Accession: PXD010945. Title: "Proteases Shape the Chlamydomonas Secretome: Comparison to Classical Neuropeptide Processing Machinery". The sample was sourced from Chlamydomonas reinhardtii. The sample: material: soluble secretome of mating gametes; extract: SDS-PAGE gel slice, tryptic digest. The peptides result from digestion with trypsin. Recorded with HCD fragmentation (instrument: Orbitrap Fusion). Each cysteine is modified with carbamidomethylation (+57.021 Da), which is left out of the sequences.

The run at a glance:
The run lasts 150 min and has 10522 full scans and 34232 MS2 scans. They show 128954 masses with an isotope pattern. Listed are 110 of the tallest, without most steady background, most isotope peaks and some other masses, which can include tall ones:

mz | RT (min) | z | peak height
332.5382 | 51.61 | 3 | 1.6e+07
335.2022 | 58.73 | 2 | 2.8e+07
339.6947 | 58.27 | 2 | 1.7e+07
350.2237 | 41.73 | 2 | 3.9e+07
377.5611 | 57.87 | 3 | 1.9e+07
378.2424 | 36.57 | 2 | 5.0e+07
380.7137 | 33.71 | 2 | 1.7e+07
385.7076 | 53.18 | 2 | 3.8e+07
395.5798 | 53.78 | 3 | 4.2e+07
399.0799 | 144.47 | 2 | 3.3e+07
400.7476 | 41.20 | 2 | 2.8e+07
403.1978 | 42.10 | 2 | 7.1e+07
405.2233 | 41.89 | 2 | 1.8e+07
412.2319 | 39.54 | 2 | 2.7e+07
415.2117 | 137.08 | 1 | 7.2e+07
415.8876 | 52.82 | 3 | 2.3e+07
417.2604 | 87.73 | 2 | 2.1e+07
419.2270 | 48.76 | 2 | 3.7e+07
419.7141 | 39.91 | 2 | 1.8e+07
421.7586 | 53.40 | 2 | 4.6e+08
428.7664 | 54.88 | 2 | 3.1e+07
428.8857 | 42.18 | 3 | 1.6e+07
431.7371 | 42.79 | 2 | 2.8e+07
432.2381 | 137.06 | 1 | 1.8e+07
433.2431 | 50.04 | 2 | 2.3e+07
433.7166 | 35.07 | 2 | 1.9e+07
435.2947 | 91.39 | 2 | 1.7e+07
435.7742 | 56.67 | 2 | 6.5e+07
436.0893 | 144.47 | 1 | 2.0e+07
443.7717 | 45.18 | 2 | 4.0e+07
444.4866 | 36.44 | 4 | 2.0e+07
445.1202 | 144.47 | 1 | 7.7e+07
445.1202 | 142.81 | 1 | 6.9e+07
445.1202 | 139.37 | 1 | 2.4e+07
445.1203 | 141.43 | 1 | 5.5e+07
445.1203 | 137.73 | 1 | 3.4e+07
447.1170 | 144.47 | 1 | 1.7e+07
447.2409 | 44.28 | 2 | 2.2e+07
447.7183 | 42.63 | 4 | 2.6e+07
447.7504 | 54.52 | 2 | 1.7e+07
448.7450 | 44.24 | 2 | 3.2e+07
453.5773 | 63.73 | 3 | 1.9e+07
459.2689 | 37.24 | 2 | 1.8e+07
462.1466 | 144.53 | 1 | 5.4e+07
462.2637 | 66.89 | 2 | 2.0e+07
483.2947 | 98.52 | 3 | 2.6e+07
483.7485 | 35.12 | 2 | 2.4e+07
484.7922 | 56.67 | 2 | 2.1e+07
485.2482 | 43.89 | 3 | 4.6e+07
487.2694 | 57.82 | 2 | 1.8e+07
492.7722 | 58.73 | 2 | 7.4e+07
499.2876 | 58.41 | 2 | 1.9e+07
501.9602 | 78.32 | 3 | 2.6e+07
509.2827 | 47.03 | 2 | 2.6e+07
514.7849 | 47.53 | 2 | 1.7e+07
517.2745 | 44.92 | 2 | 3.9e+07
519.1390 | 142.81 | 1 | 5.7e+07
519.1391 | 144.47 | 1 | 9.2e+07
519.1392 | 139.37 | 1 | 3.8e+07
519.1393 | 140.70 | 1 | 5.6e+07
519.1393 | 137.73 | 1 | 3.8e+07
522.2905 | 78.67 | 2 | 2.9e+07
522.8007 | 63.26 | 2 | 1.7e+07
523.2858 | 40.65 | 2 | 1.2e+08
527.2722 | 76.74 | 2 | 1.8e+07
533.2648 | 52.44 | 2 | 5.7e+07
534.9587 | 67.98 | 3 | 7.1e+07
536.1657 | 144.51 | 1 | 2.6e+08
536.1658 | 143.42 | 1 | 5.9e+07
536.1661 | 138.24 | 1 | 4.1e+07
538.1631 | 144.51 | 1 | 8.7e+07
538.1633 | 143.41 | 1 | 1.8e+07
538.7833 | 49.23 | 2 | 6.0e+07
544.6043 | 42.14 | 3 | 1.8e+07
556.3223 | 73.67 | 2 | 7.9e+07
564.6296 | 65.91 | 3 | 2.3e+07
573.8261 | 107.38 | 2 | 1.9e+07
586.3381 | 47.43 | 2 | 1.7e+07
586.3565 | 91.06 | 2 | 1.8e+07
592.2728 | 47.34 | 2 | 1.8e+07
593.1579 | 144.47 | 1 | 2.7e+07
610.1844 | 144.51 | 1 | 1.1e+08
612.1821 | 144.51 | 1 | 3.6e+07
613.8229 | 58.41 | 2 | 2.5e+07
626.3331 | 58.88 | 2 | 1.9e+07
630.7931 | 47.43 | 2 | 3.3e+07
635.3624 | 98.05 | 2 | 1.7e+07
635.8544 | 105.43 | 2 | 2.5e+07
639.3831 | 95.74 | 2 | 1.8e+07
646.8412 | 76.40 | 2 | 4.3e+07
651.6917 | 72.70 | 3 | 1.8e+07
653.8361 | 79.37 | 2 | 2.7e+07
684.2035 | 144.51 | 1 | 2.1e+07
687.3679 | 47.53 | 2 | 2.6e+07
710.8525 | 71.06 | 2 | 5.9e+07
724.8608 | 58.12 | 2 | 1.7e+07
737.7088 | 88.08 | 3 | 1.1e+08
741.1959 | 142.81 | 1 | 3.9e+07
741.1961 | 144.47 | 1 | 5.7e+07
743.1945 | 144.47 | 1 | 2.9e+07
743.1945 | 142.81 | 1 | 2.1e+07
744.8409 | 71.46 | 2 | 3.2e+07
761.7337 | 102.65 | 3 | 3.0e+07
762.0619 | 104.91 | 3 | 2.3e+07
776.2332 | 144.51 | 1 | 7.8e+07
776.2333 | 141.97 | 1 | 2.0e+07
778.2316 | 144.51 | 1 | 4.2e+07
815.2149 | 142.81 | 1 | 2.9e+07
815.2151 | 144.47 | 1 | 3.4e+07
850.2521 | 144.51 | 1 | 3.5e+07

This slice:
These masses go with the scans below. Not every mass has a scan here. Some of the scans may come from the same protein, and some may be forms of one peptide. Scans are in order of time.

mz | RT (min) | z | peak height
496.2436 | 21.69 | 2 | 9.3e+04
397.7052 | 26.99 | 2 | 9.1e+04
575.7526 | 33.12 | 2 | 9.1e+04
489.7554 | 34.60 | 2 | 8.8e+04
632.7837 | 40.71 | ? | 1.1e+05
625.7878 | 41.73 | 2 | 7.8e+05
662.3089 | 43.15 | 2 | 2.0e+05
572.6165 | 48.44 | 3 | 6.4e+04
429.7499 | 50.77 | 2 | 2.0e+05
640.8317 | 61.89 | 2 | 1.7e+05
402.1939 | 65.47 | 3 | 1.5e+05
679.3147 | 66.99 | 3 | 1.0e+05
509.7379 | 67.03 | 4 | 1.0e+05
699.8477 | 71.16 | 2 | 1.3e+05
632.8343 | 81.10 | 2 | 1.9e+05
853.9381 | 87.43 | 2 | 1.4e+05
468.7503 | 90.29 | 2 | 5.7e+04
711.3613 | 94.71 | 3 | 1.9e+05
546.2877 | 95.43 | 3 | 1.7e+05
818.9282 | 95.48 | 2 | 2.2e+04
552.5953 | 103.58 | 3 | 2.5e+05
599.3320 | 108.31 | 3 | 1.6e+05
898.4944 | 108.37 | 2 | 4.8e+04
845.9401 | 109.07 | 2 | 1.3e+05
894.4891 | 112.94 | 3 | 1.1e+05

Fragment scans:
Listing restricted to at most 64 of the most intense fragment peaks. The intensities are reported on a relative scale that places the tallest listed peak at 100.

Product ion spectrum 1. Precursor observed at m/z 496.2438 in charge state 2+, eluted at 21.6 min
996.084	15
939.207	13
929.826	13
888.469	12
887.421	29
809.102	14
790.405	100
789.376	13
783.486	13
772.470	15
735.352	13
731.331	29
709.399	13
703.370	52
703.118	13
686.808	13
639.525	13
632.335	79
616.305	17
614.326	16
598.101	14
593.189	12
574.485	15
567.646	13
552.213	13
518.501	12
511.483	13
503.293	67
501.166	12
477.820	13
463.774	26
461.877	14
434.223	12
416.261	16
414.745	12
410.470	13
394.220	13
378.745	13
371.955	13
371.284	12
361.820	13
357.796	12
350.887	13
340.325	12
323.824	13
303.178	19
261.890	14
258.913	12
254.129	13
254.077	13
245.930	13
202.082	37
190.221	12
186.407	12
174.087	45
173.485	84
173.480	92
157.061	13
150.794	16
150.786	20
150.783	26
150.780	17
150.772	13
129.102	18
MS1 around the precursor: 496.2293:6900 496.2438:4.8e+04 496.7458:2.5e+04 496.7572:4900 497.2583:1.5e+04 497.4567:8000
Candidates, best first:
1. NSSAESLGAR, 0.99
Protein: ACT domain-containing protein (CHLRE_13g571300v5, A0A2K3CZS3)
Ion assignments: 303.178: y3, 416.261: y4, 503.293: y5, 632.335: y6, 703.370: y7, 790.405: y8, 202.082: b2, 614.326: y6-18, 174.087: a2

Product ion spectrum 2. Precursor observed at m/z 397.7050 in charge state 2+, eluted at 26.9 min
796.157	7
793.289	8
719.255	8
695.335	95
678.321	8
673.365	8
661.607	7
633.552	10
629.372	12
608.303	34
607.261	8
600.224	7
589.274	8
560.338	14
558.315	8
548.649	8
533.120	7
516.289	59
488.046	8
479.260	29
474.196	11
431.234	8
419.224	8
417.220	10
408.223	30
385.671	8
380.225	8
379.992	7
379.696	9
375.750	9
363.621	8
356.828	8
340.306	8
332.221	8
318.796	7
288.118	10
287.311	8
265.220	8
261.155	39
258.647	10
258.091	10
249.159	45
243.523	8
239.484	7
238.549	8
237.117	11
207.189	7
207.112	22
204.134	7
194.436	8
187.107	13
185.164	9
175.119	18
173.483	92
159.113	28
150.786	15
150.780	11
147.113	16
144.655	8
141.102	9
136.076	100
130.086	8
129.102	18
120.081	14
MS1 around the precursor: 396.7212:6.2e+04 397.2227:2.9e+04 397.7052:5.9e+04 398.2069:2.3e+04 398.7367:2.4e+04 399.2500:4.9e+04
Candidates, best first:
1. VSEAFGGK, 0.99
Protein: Ketoreductase domain-containing protein (CHLRE_16g682100v5, A8IS20)
Ion assignments: 147.113: y1, 204.134: y2, 261.155: y3, 408.223: y4, 479.260: y5, 608.303: y6, 695.335: y7, 187.107: b2, 129.102: y1-18, 130.086: y1-17, 159.113: a2, 288.118: int SEA, 120.081: immonium F

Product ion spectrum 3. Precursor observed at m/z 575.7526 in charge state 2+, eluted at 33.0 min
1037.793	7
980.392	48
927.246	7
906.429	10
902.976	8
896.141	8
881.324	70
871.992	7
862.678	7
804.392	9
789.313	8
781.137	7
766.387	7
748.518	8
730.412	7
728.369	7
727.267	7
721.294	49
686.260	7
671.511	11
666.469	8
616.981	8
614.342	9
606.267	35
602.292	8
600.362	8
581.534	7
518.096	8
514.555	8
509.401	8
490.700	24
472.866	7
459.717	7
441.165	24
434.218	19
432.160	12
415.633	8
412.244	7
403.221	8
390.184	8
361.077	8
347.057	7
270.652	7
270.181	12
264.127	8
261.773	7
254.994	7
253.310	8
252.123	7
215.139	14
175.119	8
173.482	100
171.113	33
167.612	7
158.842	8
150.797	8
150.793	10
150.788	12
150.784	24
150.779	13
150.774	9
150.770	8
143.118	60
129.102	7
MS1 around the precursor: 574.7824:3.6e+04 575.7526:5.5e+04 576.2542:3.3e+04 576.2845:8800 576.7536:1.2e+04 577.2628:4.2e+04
Candidates, best first:
1. AVVCDGDVCR, 0.99
Protein: Thioredoxin domain-containing protein (CHLRE_02g093750v5, A0A2K3E1G0)
Ion assignments: 175.119: y1, 434.218: y3, 606.267: y5, 721.294: y6, 881.324: y7, 441.165: y7^2, 980.392: y8, 490.700: y8^2, 171.113: b2, 270.181: b3, 432.160: y7-18^2, 143.118: a2

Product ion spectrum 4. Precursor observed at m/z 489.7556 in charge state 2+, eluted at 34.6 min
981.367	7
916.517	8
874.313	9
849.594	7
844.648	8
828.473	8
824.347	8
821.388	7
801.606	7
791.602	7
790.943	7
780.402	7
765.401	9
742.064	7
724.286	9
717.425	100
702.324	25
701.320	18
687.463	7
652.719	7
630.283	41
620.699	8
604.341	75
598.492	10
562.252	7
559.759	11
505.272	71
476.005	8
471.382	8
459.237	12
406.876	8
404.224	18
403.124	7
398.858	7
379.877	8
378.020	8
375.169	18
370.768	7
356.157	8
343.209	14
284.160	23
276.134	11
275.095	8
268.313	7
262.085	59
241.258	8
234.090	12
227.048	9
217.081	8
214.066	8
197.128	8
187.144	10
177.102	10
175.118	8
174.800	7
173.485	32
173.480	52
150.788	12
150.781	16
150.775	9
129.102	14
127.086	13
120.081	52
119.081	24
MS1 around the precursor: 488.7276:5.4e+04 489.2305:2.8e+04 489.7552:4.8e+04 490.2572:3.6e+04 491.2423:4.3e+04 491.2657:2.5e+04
Candidates, best first:
1. TCLVTGATR, 0.99
Protein: Ketoreductase domain-containing protein (CHLRE_16g682100v5, A8IS20)
Ion assignments: 175.118: y1, 404.224: y4, 505.272: y5, 604.341: y6, 717.425: y7, 262.085: b2, 375.169: b3, 234.090: a2

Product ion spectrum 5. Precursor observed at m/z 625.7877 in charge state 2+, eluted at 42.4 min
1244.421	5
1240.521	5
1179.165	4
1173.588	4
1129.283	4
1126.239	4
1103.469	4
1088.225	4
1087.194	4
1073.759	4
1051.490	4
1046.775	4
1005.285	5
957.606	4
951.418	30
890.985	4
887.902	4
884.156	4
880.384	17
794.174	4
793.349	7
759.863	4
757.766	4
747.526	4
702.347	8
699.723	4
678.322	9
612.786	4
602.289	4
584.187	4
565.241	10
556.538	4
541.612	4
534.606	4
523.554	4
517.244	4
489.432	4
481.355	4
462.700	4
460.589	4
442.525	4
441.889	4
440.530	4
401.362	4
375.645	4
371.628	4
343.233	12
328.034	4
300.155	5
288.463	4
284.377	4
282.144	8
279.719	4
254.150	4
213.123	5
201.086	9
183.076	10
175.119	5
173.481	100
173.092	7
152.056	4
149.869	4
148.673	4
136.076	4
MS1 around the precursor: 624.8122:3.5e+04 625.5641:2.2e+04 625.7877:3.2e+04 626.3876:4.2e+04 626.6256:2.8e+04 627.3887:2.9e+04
Candidates, best first:
1. EAVASDIECTR, 0.99
Protein: Thioredoxin domain-containing protein (CHLRE_02g093750v5, A0A2K3E1G0)
Ion assignments: 175.119: y1, 565.241: y4, 678.322: y5, 793.349: y6, 880.384: y7, 951.418: y8, 201.086: b2, 300.155: b3, 183.076: b2-18, 282.144: b3-18, 173.092: a2

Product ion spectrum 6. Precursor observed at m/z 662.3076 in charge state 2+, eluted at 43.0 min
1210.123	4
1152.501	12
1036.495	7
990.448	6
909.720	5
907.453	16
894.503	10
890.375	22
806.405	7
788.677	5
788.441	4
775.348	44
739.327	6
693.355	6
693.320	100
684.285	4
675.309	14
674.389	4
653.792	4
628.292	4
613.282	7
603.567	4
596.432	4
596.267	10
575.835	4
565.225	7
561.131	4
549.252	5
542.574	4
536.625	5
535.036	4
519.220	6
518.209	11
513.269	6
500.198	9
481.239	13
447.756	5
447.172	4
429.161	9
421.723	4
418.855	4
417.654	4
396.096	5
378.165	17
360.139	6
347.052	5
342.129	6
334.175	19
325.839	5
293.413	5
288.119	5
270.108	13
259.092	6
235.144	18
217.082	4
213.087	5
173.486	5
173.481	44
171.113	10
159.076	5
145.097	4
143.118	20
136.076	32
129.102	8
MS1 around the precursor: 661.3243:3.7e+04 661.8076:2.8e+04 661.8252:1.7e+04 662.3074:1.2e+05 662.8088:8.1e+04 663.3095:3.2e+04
Candidates, best first:
1. ASEETLPN[Deamidated]GNYK, 0.99
Protein: Pherophorin domain-containing protein (CHLRE_07g330750v5, A0A2K3DJV6)
Ion assignments: 481.239: y4, 596.267: y5, 693.320: y6, 806.405: y7, 907.453: y8, 1036.495: y9, 159.076: b2, 288.119: b3, 518.209: b5, 129.102: y1-18, 270.108: b3-18, 500.198: b5-18, 613.282: b6-18, 653.792: parent-17^2, 342.129: int EET-18, 360.139: int EET, 447.172: int SEET, 136.076: immonium Y

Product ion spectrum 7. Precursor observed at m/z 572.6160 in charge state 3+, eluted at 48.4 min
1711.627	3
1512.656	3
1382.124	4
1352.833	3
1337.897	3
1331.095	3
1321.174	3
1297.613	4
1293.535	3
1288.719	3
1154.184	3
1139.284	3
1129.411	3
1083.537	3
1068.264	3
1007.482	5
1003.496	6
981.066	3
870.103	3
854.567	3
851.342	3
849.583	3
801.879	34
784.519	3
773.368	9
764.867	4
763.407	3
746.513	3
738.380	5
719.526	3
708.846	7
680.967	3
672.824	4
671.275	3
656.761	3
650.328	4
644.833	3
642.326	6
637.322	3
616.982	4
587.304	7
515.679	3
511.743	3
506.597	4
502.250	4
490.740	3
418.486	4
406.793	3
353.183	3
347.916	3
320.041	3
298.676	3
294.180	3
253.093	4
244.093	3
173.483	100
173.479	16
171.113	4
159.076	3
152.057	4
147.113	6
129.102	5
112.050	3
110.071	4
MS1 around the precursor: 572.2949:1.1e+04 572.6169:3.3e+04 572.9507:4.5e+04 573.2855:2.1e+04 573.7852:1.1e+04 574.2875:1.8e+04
Candidates, best first:
1. LGEDQGIHQASGATGFK, 0.99
Protein: FAD-binding domain-containing protein (CHLRE_02g095650v5, A0A2K3E1X3)
Ion assignments: 147.113: y1, 294.180: y2, 738.380: y8, 1003.496: y10, 502.250: y10^2, 587.304: y12^2, 708.846: y14^2, 773.368: y15^2, 801.879: y16^2, 171.113: b2, 129.102: y1-18, 642.326: y13-18^2, 110.071: immonium H

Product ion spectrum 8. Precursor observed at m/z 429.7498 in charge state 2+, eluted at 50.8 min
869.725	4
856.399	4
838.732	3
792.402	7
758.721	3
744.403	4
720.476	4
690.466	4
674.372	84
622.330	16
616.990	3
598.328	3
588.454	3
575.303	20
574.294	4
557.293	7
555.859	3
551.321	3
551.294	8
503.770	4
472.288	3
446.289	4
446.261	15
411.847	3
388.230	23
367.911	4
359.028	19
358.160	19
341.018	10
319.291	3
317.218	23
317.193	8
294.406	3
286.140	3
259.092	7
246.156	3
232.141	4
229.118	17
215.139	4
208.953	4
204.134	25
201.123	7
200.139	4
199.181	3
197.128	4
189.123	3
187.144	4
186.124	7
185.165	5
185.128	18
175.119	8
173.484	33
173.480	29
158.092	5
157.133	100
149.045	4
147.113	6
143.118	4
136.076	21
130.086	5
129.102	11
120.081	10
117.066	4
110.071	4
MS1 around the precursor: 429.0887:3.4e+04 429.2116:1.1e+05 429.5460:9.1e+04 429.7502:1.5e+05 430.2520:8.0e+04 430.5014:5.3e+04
Candidates, best first:
1. AIVEELGK, 0.99
Protein: Ketoreductase domain-containing protein (CHLRE_16g682100v5, A8IS20)
Ion assignments: 147.113: y1, 204.134: y2, 317.218: y3, 446.261: y4, 575.303: y5, 674.372: y6, 185.128: b2, 129.102: y1-18, 130.086: y1-17, 186.124: y2-18, 557.293: y5-18, 157.133: a2, 201.123: int VE-28, 229.118: int VE, 259.092: int EE, 358.160: int VEE
Another precursor seems to contribute: GSATLSM[Oxidation]AYAAAR (3+), giving 175.119: y1, 246.156: y2, 317.193: y3, 388.230: y4, 551.294: y5, 622.330: y6, 856.399: y8

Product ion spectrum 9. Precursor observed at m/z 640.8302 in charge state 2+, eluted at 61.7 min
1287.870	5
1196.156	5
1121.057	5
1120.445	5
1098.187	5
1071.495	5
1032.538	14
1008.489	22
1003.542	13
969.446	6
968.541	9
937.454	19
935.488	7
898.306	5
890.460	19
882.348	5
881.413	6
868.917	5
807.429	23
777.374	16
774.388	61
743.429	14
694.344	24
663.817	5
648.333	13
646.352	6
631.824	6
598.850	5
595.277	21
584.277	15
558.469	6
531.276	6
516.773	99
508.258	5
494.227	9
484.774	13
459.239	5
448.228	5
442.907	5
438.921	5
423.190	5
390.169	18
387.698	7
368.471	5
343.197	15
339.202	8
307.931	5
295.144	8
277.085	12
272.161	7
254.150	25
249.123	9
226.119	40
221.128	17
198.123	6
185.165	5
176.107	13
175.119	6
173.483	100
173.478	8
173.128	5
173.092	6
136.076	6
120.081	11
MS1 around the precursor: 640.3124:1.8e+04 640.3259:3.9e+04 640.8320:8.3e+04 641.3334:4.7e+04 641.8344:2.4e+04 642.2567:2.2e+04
Candidates, best first:
1. FTPQLVTAM[Oxidation]EK, 0.99
Protein: Thioredoxin domain-containing protein (CHLRE_02g093750v5, A0A2K3E1G0)
Ion assignments: 423.190: y3, 494.227: y4, 595.277: y5, 694.344: y6, 807.429: y7, 935.488: y8, 1032.538: y9, 516.773: y9^2, 249.123: b2, 531.276: y5-64, 743.429: y7-64, 459.239: y8-18^2, 968.541: y9-64, 484.774: y9-64^2, 508.258: y9-17^2, 221.128: a2, 631.824: parent-18^2, 254.150: int VTA-18, 272.161: int VTA, 339.202: int PQL, 120.081: immonium F

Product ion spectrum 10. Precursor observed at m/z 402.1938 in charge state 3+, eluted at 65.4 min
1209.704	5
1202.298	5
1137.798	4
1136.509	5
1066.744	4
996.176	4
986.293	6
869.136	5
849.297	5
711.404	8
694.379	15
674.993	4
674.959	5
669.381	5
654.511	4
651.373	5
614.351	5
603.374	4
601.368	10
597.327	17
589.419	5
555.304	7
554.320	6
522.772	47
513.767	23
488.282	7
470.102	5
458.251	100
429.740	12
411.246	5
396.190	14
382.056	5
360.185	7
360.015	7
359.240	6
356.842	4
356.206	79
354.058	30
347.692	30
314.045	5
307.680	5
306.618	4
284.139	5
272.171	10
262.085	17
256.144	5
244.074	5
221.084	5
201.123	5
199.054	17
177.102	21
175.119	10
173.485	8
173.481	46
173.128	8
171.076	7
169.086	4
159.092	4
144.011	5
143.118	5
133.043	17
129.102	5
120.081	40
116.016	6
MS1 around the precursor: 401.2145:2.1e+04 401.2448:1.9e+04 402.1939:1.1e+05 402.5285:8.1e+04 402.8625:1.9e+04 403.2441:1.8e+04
Candidates, best first:
1. CEGFPWRPR, 0.99
Protein: Thioredoxin domain-containing protein (CHLRE_02g093750v5, A0A2K3E1G0)
Ion assignments: 175.119: y1, 272.171: y2, 614.351: y4, 307.680: y4^2, 711.404: y5, 356.206: y5^2, 429.740: y6^2, 458.251: y7^2, 522.772: y8^2, 411.246: y3-17, 597.327: y4-17, 694.379: y5-17, 347.692: y5-17^2, 513.767: y8-18^2, 133.043: a1, 262.085: a2, 396.190: parent-18^3, 256.144: int PW-28, 284.139: int PW, 120.081: immonium F, 159.092: immonium W

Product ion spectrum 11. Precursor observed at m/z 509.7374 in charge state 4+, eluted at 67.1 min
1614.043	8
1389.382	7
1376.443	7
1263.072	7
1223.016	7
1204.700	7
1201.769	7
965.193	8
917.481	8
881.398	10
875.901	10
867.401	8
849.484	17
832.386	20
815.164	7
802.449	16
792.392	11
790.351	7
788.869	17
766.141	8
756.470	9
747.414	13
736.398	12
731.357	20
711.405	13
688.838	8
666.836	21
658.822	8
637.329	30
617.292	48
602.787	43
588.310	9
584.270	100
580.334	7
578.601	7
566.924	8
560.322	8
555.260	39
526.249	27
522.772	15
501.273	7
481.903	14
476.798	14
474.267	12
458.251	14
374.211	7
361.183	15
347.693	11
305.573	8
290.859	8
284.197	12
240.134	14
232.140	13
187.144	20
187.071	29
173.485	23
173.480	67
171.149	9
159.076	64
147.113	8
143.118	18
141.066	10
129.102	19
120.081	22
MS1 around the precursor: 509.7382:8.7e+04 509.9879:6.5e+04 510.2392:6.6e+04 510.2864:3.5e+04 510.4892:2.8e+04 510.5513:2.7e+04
Against scan 10, the neutral mass is about 831.36 Da heavier. Recurring here: that scan's y5, y7^2 and y8^2.
Candidates, best first:
1. DAVSSDEKCEGFPWRPR, 0.99
Protein: Thioredoxin domain-containing protein (CHLRE_02g093750v5, A0A2K3E1G0)
Ion assignments: 711.405: y5, 458.251: y7^2, 522.772: y8^2, 602.787: y9^2, 666.836: y10^2, 731.357: y11^2, 788.869: y12^2, 526.249: y12^3, 832.386: y13^2, 555.260: y13^3, 875.901: y14^2, 584.270: y14^3, 617.292: y15^3, 187.071: b2, 347.693: y5-17^2, 159.076: a2, 120.081: immonium F

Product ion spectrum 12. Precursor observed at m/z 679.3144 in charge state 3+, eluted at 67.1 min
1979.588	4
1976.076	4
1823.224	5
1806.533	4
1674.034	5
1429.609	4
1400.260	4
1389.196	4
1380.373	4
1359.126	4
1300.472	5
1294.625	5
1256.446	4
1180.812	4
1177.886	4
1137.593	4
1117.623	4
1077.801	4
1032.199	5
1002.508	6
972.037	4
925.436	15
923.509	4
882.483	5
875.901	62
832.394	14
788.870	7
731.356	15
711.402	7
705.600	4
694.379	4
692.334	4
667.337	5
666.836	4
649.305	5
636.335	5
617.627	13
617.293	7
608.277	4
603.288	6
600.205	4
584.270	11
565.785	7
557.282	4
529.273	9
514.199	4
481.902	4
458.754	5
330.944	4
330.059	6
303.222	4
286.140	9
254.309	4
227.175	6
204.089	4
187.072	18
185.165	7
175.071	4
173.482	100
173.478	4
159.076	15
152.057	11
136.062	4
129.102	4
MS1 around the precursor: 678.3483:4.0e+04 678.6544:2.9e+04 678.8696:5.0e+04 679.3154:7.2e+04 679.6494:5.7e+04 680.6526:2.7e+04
The same neutral mass as scan 11, at another charge and at about the same time. The peaks in common include scan 11's b2, y5, y10^2, y11^2, y12^2, y14^2, y14^3 and y15^3.
Candidates, best first:
1. DAVSSDEKCEGFPWRPR, 0.90
Protein: Thioredoxin domain-containing protein (CHLRE_02g093750v5, A0A2K3E1G0)
Ion assignments: 711.402: y5, 666.836: y10^2, 731.356: y11^2, 788.870: y12^2, 875.901: y14^2, 584.270: y14^3, 925.436: y15^2, 617.293: y15^3, 187.072: b2, 286.140: b3, 694.379: y5-17, 159.076: a2, 617.627: y15^3 isotope, 667.337: y10^2 isotope

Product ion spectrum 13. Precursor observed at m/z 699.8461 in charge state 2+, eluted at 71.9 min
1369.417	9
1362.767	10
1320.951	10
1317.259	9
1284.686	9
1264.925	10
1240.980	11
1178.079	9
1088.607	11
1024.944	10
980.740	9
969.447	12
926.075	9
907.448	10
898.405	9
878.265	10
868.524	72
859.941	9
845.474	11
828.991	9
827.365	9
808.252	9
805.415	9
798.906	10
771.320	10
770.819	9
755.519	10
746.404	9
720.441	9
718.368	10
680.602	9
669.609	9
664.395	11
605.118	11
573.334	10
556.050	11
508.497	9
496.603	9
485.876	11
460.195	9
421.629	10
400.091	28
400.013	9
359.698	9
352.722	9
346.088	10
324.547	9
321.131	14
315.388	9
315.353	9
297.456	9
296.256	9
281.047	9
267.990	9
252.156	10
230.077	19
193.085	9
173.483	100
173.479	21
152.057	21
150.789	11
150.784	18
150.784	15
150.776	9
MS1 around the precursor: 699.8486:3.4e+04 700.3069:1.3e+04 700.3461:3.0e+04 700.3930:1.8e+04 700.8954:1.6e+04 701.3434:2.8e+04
Candidates, best first:
1. GEAMAPGPLAGGGWK, 0.45
2. anything else, 0.55
Protein: FAD-binding domain-containing protein (CHLRE_02g095650v5, A0A2K3E1X3), if the peptide is right
Ion assignments: 460.195: b5

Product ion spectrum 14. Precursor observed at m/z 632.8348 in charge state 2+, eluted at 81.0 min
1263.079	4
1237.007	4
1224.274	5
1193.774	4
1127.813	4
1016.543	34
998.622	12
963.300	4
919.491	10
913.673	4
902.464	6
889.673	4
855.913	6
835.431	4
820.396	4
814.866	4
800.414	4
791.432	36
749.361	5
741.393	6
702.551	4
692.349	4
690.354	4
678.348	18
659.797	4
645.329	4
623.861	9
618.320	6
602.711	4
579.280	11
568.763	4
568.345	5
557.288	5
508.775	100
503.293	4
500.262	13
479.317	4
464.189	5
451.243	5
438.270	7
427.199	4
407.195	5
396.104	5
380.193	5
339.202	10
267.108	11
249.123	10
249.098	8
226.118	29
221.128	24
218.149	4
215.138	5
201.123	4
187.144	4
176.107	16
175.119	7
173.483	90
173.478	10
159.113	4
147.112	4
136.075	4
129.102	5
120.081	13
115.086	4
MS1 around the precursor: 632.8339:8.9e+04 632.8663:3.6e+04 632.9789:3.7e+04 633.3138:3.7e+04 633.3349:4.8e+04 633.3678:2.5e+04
Relative to scan 9, this peptide measures about 15.99 Da lighter. Shared peaks include that scan's b2. Shifted by that mass: scan 9's y3 to 407.195, y5 to 579.280, y6 to 678.348, y7 to 791.432, y8 to 919.491.
Candidates, best first:
1. FTPQLVTAMEK, 0.99
Protein: Thioredoxin domain-containing protein (CHLRE_02g093750v5, A0A2K3E1G0)
Ion assignments: 147.112: y1, 407.195: y3, 579.280: y5, 678.348: y6, 791.432: y7, 919.491: y8, 1016.543: y9, 508.775: y9^2, 249.123: b2, 129.102: y1-18, 902.464: y8-17, 451.243: y8-18^2, 500.262: y9-17^2, 221.128: a2, 201.123: int VT, 226.118: int PQ, 339.202: int PQL, 438.270: int PQLV, 120.081: immonium F

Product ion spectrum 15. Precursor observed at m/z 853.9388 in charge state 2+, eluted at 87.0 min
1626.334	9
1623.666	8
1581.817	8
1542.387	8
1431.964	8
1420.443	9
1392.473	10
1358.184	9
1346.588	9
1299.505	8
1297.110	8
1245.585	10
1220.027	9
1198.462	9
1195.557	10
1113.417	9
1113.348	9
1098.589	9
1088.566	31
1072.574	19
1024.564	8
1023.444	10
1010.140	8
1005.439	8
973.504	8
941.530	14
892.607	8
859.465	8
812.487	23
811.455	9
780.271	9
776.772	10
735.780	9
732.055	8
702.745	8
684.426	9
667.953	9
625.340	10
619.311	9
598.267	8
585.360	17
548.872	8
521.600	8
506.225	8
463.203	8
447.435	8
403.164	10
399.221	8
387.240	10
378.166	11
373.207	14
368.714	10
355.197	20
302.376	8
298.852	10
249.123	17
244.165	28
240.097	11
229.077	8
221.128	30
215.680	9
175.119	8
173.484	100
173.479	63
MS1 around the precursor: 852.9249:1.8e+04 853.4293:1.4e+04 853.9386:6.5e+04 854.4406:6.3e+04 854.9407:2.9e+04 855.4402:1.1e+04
Candidates, best first:
1. TFEQIM[Oxidation]EGAVLVEPK, 0.99
Protein: Thioredoxin domain-containing protein (CHLRE_02g093750v5, A0A2K3E1G0)
Ion assignments: 244.165: y2, 373.207: y3, 585.360: y5, 684.426: y6, 812.487: y8, 941.530: y9, 1088.566: y10, 249.123: b2, 378.166: b3, 506.225: b4, 619.311: b5, 1023.444: b9, 355.197: y3-18, 1024.564: y10-64, 1005.439: b9-18, 221.128: a2

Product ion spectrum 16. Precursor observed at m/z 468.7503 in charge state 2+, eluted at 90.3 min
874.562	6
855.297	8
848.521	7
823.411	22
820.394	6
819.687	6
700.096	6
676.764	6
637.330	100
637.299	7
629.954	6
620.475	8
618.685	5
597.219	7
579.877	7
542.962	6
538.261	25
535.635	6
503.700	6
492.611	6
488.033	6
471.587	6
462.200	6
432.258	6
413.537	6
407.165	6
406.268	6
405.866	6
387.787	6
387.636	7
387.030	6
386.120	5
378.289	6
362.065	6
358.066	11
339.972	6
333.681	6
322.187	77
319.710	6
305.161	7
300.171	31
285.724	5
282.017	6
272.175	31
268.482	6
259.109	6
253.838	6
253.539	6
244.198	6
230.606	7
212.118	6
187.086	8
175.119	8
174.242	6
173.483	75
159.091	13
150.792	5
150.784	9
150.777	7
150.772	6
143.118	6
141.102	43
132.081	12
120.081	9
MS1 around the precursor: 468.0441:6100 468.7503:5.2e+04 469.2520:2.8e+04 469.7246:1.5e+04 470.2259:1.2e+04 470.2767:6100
Candidates, best first:
1. LWVTDFR, 0.98
Protein: ACT domain-containing protein (CHLRE_13g571300v5, A0A2K3CZS3)
Ion assignments: 175.119: y1, 322.187: y2, 538.261: y4, 637.330: y5, 823.411: y6, 300.171: b2, 305.161: y2-17, 272.175: a2, 120.081: immonium F, 159.091: immonium W

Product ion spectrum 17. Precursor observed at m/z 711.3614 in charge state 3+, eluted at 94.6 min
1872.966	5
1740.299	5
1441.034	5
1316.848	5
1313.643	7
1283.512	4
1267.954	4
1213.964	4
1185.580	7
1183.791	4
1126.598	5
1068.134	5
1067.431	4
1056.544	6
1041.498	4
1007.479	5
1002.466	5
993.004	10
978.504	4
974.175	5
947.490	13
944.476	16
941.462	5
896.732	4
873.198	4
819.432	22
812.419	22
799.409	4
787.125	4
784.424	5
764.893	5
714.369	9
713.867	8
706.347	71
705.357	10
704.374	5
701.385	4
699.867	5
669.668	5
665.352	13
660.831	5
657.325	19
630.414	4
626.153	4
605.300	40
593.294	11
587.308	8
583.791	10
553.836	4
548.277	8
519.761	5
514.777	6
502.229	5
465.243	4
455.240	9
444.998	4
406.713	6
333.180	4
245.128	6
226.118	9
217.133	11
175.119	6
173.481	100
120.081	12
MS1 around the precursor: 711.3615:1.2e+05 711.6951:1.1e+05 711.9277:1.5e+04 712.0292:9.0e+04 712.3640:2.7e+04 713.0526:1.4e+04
Candidates, best first:
1. FPWRPQPFEQLTGSTANR, 0.99
Protein: Thioredoxin domain-containing protein (CHLRE_02g093750v5, A0A2K3E1G0)
Ion assignments: 175.119: y1, 548.277: y5, 605.300: y6, 706.347: y7, 819.432: y8, 947.490: y9, 660.831: y12^2, 944.476: y16^2, 993.004: y17^2, 245.128: b2, 587.308: b4, 812.419: b6, 406.713: b6^2, 455.240: b7^2, 1056.544: b8, 1185.580: b9, 593.294: b9^2, 1313.643: b10, 657.325: b10^2, 713.867: b11^2, 465.243: y9-18^2, 217.133: a2, 784.424: a6, 705.357: parent-18^3, 226.118: int PQ, 502.229: int QPFE, 665.352: int PWRPQ, 120.081: immonium F, 714.369: b11^2 isotope

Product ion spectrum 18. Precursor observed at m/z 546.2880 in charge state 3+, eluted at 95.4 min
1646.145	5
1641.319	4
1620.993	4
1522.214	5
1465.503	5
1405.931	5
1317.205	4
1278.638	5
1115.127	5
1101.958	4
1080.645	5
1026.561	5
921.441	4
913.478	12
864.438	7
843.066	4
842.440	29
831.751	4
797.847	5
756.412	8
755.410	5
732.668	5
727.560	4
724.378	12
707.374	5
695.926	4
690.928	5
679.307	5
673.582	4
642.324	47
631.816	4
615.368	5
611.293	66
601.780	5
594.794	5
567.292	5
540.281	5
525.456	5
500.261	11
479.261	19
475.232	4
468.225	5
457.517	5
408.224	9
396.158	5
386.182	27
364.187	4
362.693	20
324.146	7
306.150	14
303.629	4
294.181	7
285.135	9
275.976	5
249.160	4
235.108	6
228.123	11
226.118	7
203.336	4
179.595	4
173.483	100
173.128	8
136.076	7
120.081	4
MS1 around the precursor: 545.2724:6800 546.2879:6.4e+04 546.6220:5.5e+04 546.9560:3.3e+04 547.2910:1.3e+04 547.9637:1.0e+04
Candidates, best first:
1. HFTPQLASIYANFK, 0.99
Protein: Thioredoxin domain-containing protein (CHLRE_02g093750v5, A0A2K3E1G0)
Ion assignments: 294.181: y2, 408.224: y3, 479.261: y4, 642.324: y5, 755.410: y6, 842.440: y7, 913.478: y8, 1026.561: y9, 285.135: b2, 386.182: b3, 611.293: b5, 306.150: b5^2, 724.378: b6, 362.693: b6^2, 864.438: b8-18, 540.281: parent-18^3, 226.118: int PQ, 235.108: int YA, 364.187: int SIY, 120.081: immonium F, 136.076: immonium Y

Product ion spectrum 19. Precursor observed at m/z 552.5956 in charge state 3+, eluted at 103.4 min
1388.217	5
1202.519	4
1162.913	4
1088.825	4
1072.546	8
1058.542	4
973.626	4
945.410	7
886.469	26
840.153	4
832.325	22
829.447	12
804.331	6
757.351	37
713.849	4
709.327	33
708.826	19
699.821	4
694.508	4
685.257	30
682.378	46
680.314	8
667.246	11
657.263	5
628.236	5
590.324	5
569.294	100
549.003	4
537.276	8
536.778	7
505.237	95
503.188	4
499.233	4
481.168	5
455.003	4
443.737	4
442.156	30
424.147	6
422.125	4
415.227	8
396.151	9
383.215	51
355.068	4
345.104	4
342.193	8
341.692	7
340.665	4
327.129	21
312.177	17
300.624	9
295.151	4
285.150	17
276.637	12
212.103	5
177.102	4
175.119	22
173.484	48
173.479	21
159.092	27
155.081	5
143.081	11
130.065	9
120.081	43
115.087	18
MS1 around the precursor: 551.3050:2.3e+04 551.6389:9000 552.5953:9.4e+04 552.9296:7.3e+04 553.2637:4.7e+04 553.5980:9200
Candidates, best first:
1. AAPGGDDWGFLWAHR, 0.99
Protein: Thioredoxin domain-containing protein (CHLRE_02g093750v5, A0A2K3E1G0)
Ion assignments: 175.119: y1, 312.177: y2, 383.215: y3, 569.294: y4, 285.150: y4^2, 682.378: y5, 341.692: y5^2, 829.447: y6, 415.227: y6^2, 886.469: y7, 443.737: y7^2, 1072.546: y8, 536.778: y8^2, 680.314: y11^2, 708.826: y12^2, 757.351: y13^2, 505.237: y13^3, 143.081: b2, 295.151: y2-17, 276.637: y4-17^2, 699.821: y12-18^2, 115.087: a2, 155.081: int PG, 212.103: int PGG, 327.129: int PGGD, 345.104: int GGDD, 442.156: int PGGDD, 628.236: int PGGDDW, 120.081: immonium F, 159.092: immonium W, 537.276: y8^2 isotope, 709.327: y12^2 isotope

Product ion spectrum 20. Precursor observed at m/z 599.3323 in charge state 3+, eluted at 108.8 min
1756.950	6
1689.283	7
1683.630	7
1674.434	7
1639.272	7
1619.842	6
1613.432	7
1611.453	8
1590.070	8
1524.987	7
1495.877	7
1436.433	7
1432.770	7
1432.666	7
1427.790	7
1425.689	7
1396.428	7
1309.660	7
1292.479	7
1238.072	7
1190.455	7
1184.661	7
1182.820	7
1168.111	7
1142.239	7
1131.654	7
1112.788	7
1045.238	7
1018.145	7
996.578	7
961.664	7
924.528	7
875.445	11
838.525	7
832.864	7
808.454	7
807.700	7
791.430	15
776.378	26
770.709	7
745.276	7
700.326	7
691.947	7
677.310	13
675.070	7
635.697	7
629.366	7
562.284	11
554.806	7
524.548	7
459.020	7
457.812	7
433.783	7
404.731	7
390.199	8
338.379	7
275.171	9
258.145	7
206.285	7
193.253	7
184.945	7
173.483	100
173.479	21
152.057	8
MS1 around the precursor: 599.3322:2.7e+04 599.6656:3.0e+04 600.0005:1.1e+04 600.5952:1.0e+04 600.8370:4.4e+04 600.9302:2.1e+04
Candidates, best first:
1. INDGPVLVLVVDTADQK, 0.90
Protein: Thioredoxin domain-containing protein (CHLRE_02g093750v5, A0A2K3E1G0)
Ion assignments: 275.171: y2, 390.199: y3, 562.284: y5, 677.310: y6, 776.378: y7, 875.445: y8, 808.454: b8, 258.145: y2-17, 791.430: b8-17

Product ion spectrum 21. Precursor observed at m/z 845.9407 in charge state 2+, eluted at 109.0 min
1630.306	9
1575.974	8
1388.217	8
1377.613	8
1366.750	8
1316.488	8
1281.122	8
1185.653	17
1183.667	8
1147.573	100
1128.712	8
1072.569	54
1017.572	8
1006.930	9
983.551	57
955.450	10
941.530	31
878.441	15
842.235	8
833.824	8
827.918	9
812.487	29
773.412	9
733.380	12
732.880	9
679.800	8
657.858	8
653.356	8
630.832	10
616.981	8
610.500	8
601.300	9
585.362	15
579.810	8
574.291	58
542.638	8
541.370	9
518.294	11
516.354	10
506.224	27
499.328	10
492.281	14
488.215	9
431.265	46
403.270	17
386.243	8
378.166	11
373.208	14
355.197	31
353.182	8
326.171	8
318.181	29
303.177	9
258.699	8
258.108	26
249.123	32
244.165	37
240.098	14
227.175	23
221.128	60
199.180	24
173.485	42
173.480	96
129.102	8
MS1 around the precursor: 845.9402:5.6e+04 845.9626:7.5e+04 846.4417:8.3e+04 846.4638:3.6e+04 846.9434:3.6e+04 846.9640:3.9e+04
Against scan 15, the neutral mass is about 16.00 Da lighter. Recurring here: scan 15's b2, b3, b4, y2, y3, y5, y8 and y9. Moved by the same mass: that scan's y10 to 1072.569.
Candidates, best first:
1. TFEQIMEGAVLVEPK, 0.99
Protein: Thioredoxin domain-containing protein (CHLRE_02g093750v5, A0A2K3E1G0)
Ion assignments: 244.165: y2, 373.208: y3, 585.362: y5, 812.487: y8, 941.530: y9, 1072.569: y10, 1185.653: y11, 249.123: b2, 378.166: b3, 506.224: b4, 129.102: y1-18, 355.197: y3-18, 488.215: b4-18, 601.300: b5-18, 221.128: a2, 240.098: int EGA-18, 258.108: int EGA, 326.171: int VEP

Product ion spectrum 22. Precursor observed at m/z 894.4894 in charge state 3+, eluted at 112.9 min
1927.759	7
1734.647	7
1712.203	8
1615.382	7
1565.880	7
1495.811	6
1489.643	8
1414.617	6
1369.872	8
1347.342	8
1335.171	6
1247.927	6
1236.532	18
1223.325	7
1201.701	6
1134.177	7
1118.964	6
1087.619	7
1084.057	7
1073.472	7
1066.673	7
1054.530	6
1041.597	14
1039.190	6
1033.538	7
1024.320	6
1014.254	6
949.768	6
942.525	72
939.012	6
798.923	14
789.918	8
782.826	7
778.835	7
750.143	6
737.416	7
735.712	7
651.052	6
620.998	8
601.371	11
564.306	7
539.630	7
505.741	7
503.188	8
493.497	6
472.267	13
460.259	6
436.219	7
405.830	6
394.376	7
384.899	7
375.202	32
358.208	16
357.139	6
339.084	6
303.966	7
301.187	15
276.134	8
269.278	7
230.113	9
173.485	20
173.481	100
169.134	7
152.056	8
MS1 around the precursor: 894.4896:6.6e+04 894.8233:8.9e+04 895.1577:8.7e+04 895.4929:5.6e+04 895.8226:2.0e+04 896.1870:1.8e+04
Candidates, best first:
1. VFQILGDSLLGPNGTQVPVSSITGPGK, 0.60
2. anything else, 0.40
Protein: Thioredoxin domain-containing protein (CHLRE_02g093750v5, A0A2K3E1G0), if the peptide is right
Ion assignments: 301.187: y3, 358.208: y4, 942.525: y10, 1041.597: y11, 375.202: b3, 601.371: b5

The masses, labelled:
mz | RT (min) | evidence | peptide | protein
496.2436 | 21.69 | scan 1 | NSSAESLGAR | ACT domain-containing protein (A0A2K3CZS3)
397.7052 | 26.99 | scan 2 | VSEAFGGK | Ketoreductase domain-containing protein (A8IS20)
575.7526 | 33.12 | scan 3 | AVVCDGDVCR | Thioredoxin domain-containing protein (A0A2K3E1G0)
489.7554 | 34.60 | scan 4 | TCLVTGATR | Ketoreductase domain-containing protein (A8IS20)
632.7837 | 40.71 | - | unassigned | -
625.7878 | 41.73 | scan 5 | EAVASDIECTR | Thioredoxin domain-containing protein (A0A2K3E1G0)
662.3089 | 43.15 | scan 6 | ASEETLPN[Deamidated]GNYK | Pherophorin domain-containing protein (A0A2K3DJV6)
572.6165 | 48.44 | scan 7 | LGEDQGIHQASGATGFK | FAD-binding domain-containing protein (A0A2K3E1X3)
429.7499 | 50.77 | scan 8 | AIVEELGK | Ketoreductase domain-containing protein (A8IS20)
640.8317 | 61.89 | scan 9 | FTPQLVTAM[Oxidation]EK | Thioredoxin domain-containing protein (A0A2K3E1G0)
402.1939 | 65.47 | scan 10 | CEGFPWRPR | Thioredoxin domain-containing protein (A0A2K3E1G0)
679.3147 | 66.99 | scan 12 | DAVSSDEKCEGFPWRPR | Thioredoxin domain-containing protein (A0A2K3E1G0)
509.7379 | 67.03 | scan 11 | DAVSSDEKCEGFPWRPR | Thioredoxin domain-containing protein (A0A2K3E1G0)
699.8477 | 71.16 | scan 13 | GEAMAPGPLAGGGWK (only a guess) | FAD-binding domain-containing protein (A0A2K3E1X3), if the peptide is right
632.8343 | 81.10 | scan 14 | FTPQLVTAMEK | Thioredoxin domain-containing protein (A0A2K3E1G0)
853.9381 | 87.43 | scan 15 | TFEQIM[Oxidation]EGAVLVEPK | Thioredoxin domain-containing protein (A0A2K3E1G0)
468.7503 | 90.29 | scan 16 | LWVTDFR | ACT domain-containing protein (A0A2K3CZS3)
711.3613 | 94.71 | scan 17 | FPWRPQPFEQLTGSTANR | Thioredoxin domain-containing protein (A0A2K3E1G0)
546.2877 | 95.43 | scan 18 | HFTPQLASIYANFK | Thioredoxin domain-containing protein (A0A2K3E1G0)
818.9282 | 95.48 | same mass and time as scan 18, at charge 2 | HFTPQLASIYANFK | Thioredoxin domain-containing protein (A0A2K3E1G0)
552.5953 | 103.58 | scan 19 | AAPGGDDWGFLWAHR | Thioredoxin domain-containing protein (A0A2K3E1G0)
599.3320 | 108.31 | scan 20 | INDGPVLVLVVDTADQK | Thioredoxin domain-containing protein (A0A2K3E1G0)
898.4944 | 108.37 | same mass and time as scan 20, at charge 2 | INDGPVLVLVVDTADQK | Thioredoxin domain-containing protein (A0A2K3E1G0)
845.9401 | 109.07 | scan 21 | TFEQIMEGAVLVEPK | Thioredoxin domain-containing protein (A0A2K3E1G0)
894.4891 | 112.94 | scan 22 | VFQILGDSLLGPNGTQVPVSSITGPGK (uncertain) | Thioredoxin domain-containing protein (A0A2K3E1G0), if the peptide is right

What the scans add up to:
- Scans 1 and 16: 2 peptides of ACT domain-containing protein (CHLRE_13g571300v5, A0A2K3CZS3). These scans cover residues 118-124 and 130-139 of its 288 residues.
- Scans 2, 4 and 8: 3 peptides of Ketoreductase domain-containing protein (CHLRE_16g682100v5, A8IS20). These scans cover residues 22-30, 35-42 and 91-98 of its 269 residues.
- Scans 3, 5, 9, 10, 11, 12, 14, 15, 17, 18, 19, 20 and 21: 10 peptides of Thioredoxin domain-containing protein (CHLRE_02g093750v5, A0A2K3E1G0). These scans cover residues 4-13, 78-91, 166-197, 228-238, 311-356 and 375-389 of its 470 residues. Scan 22 may belong here too.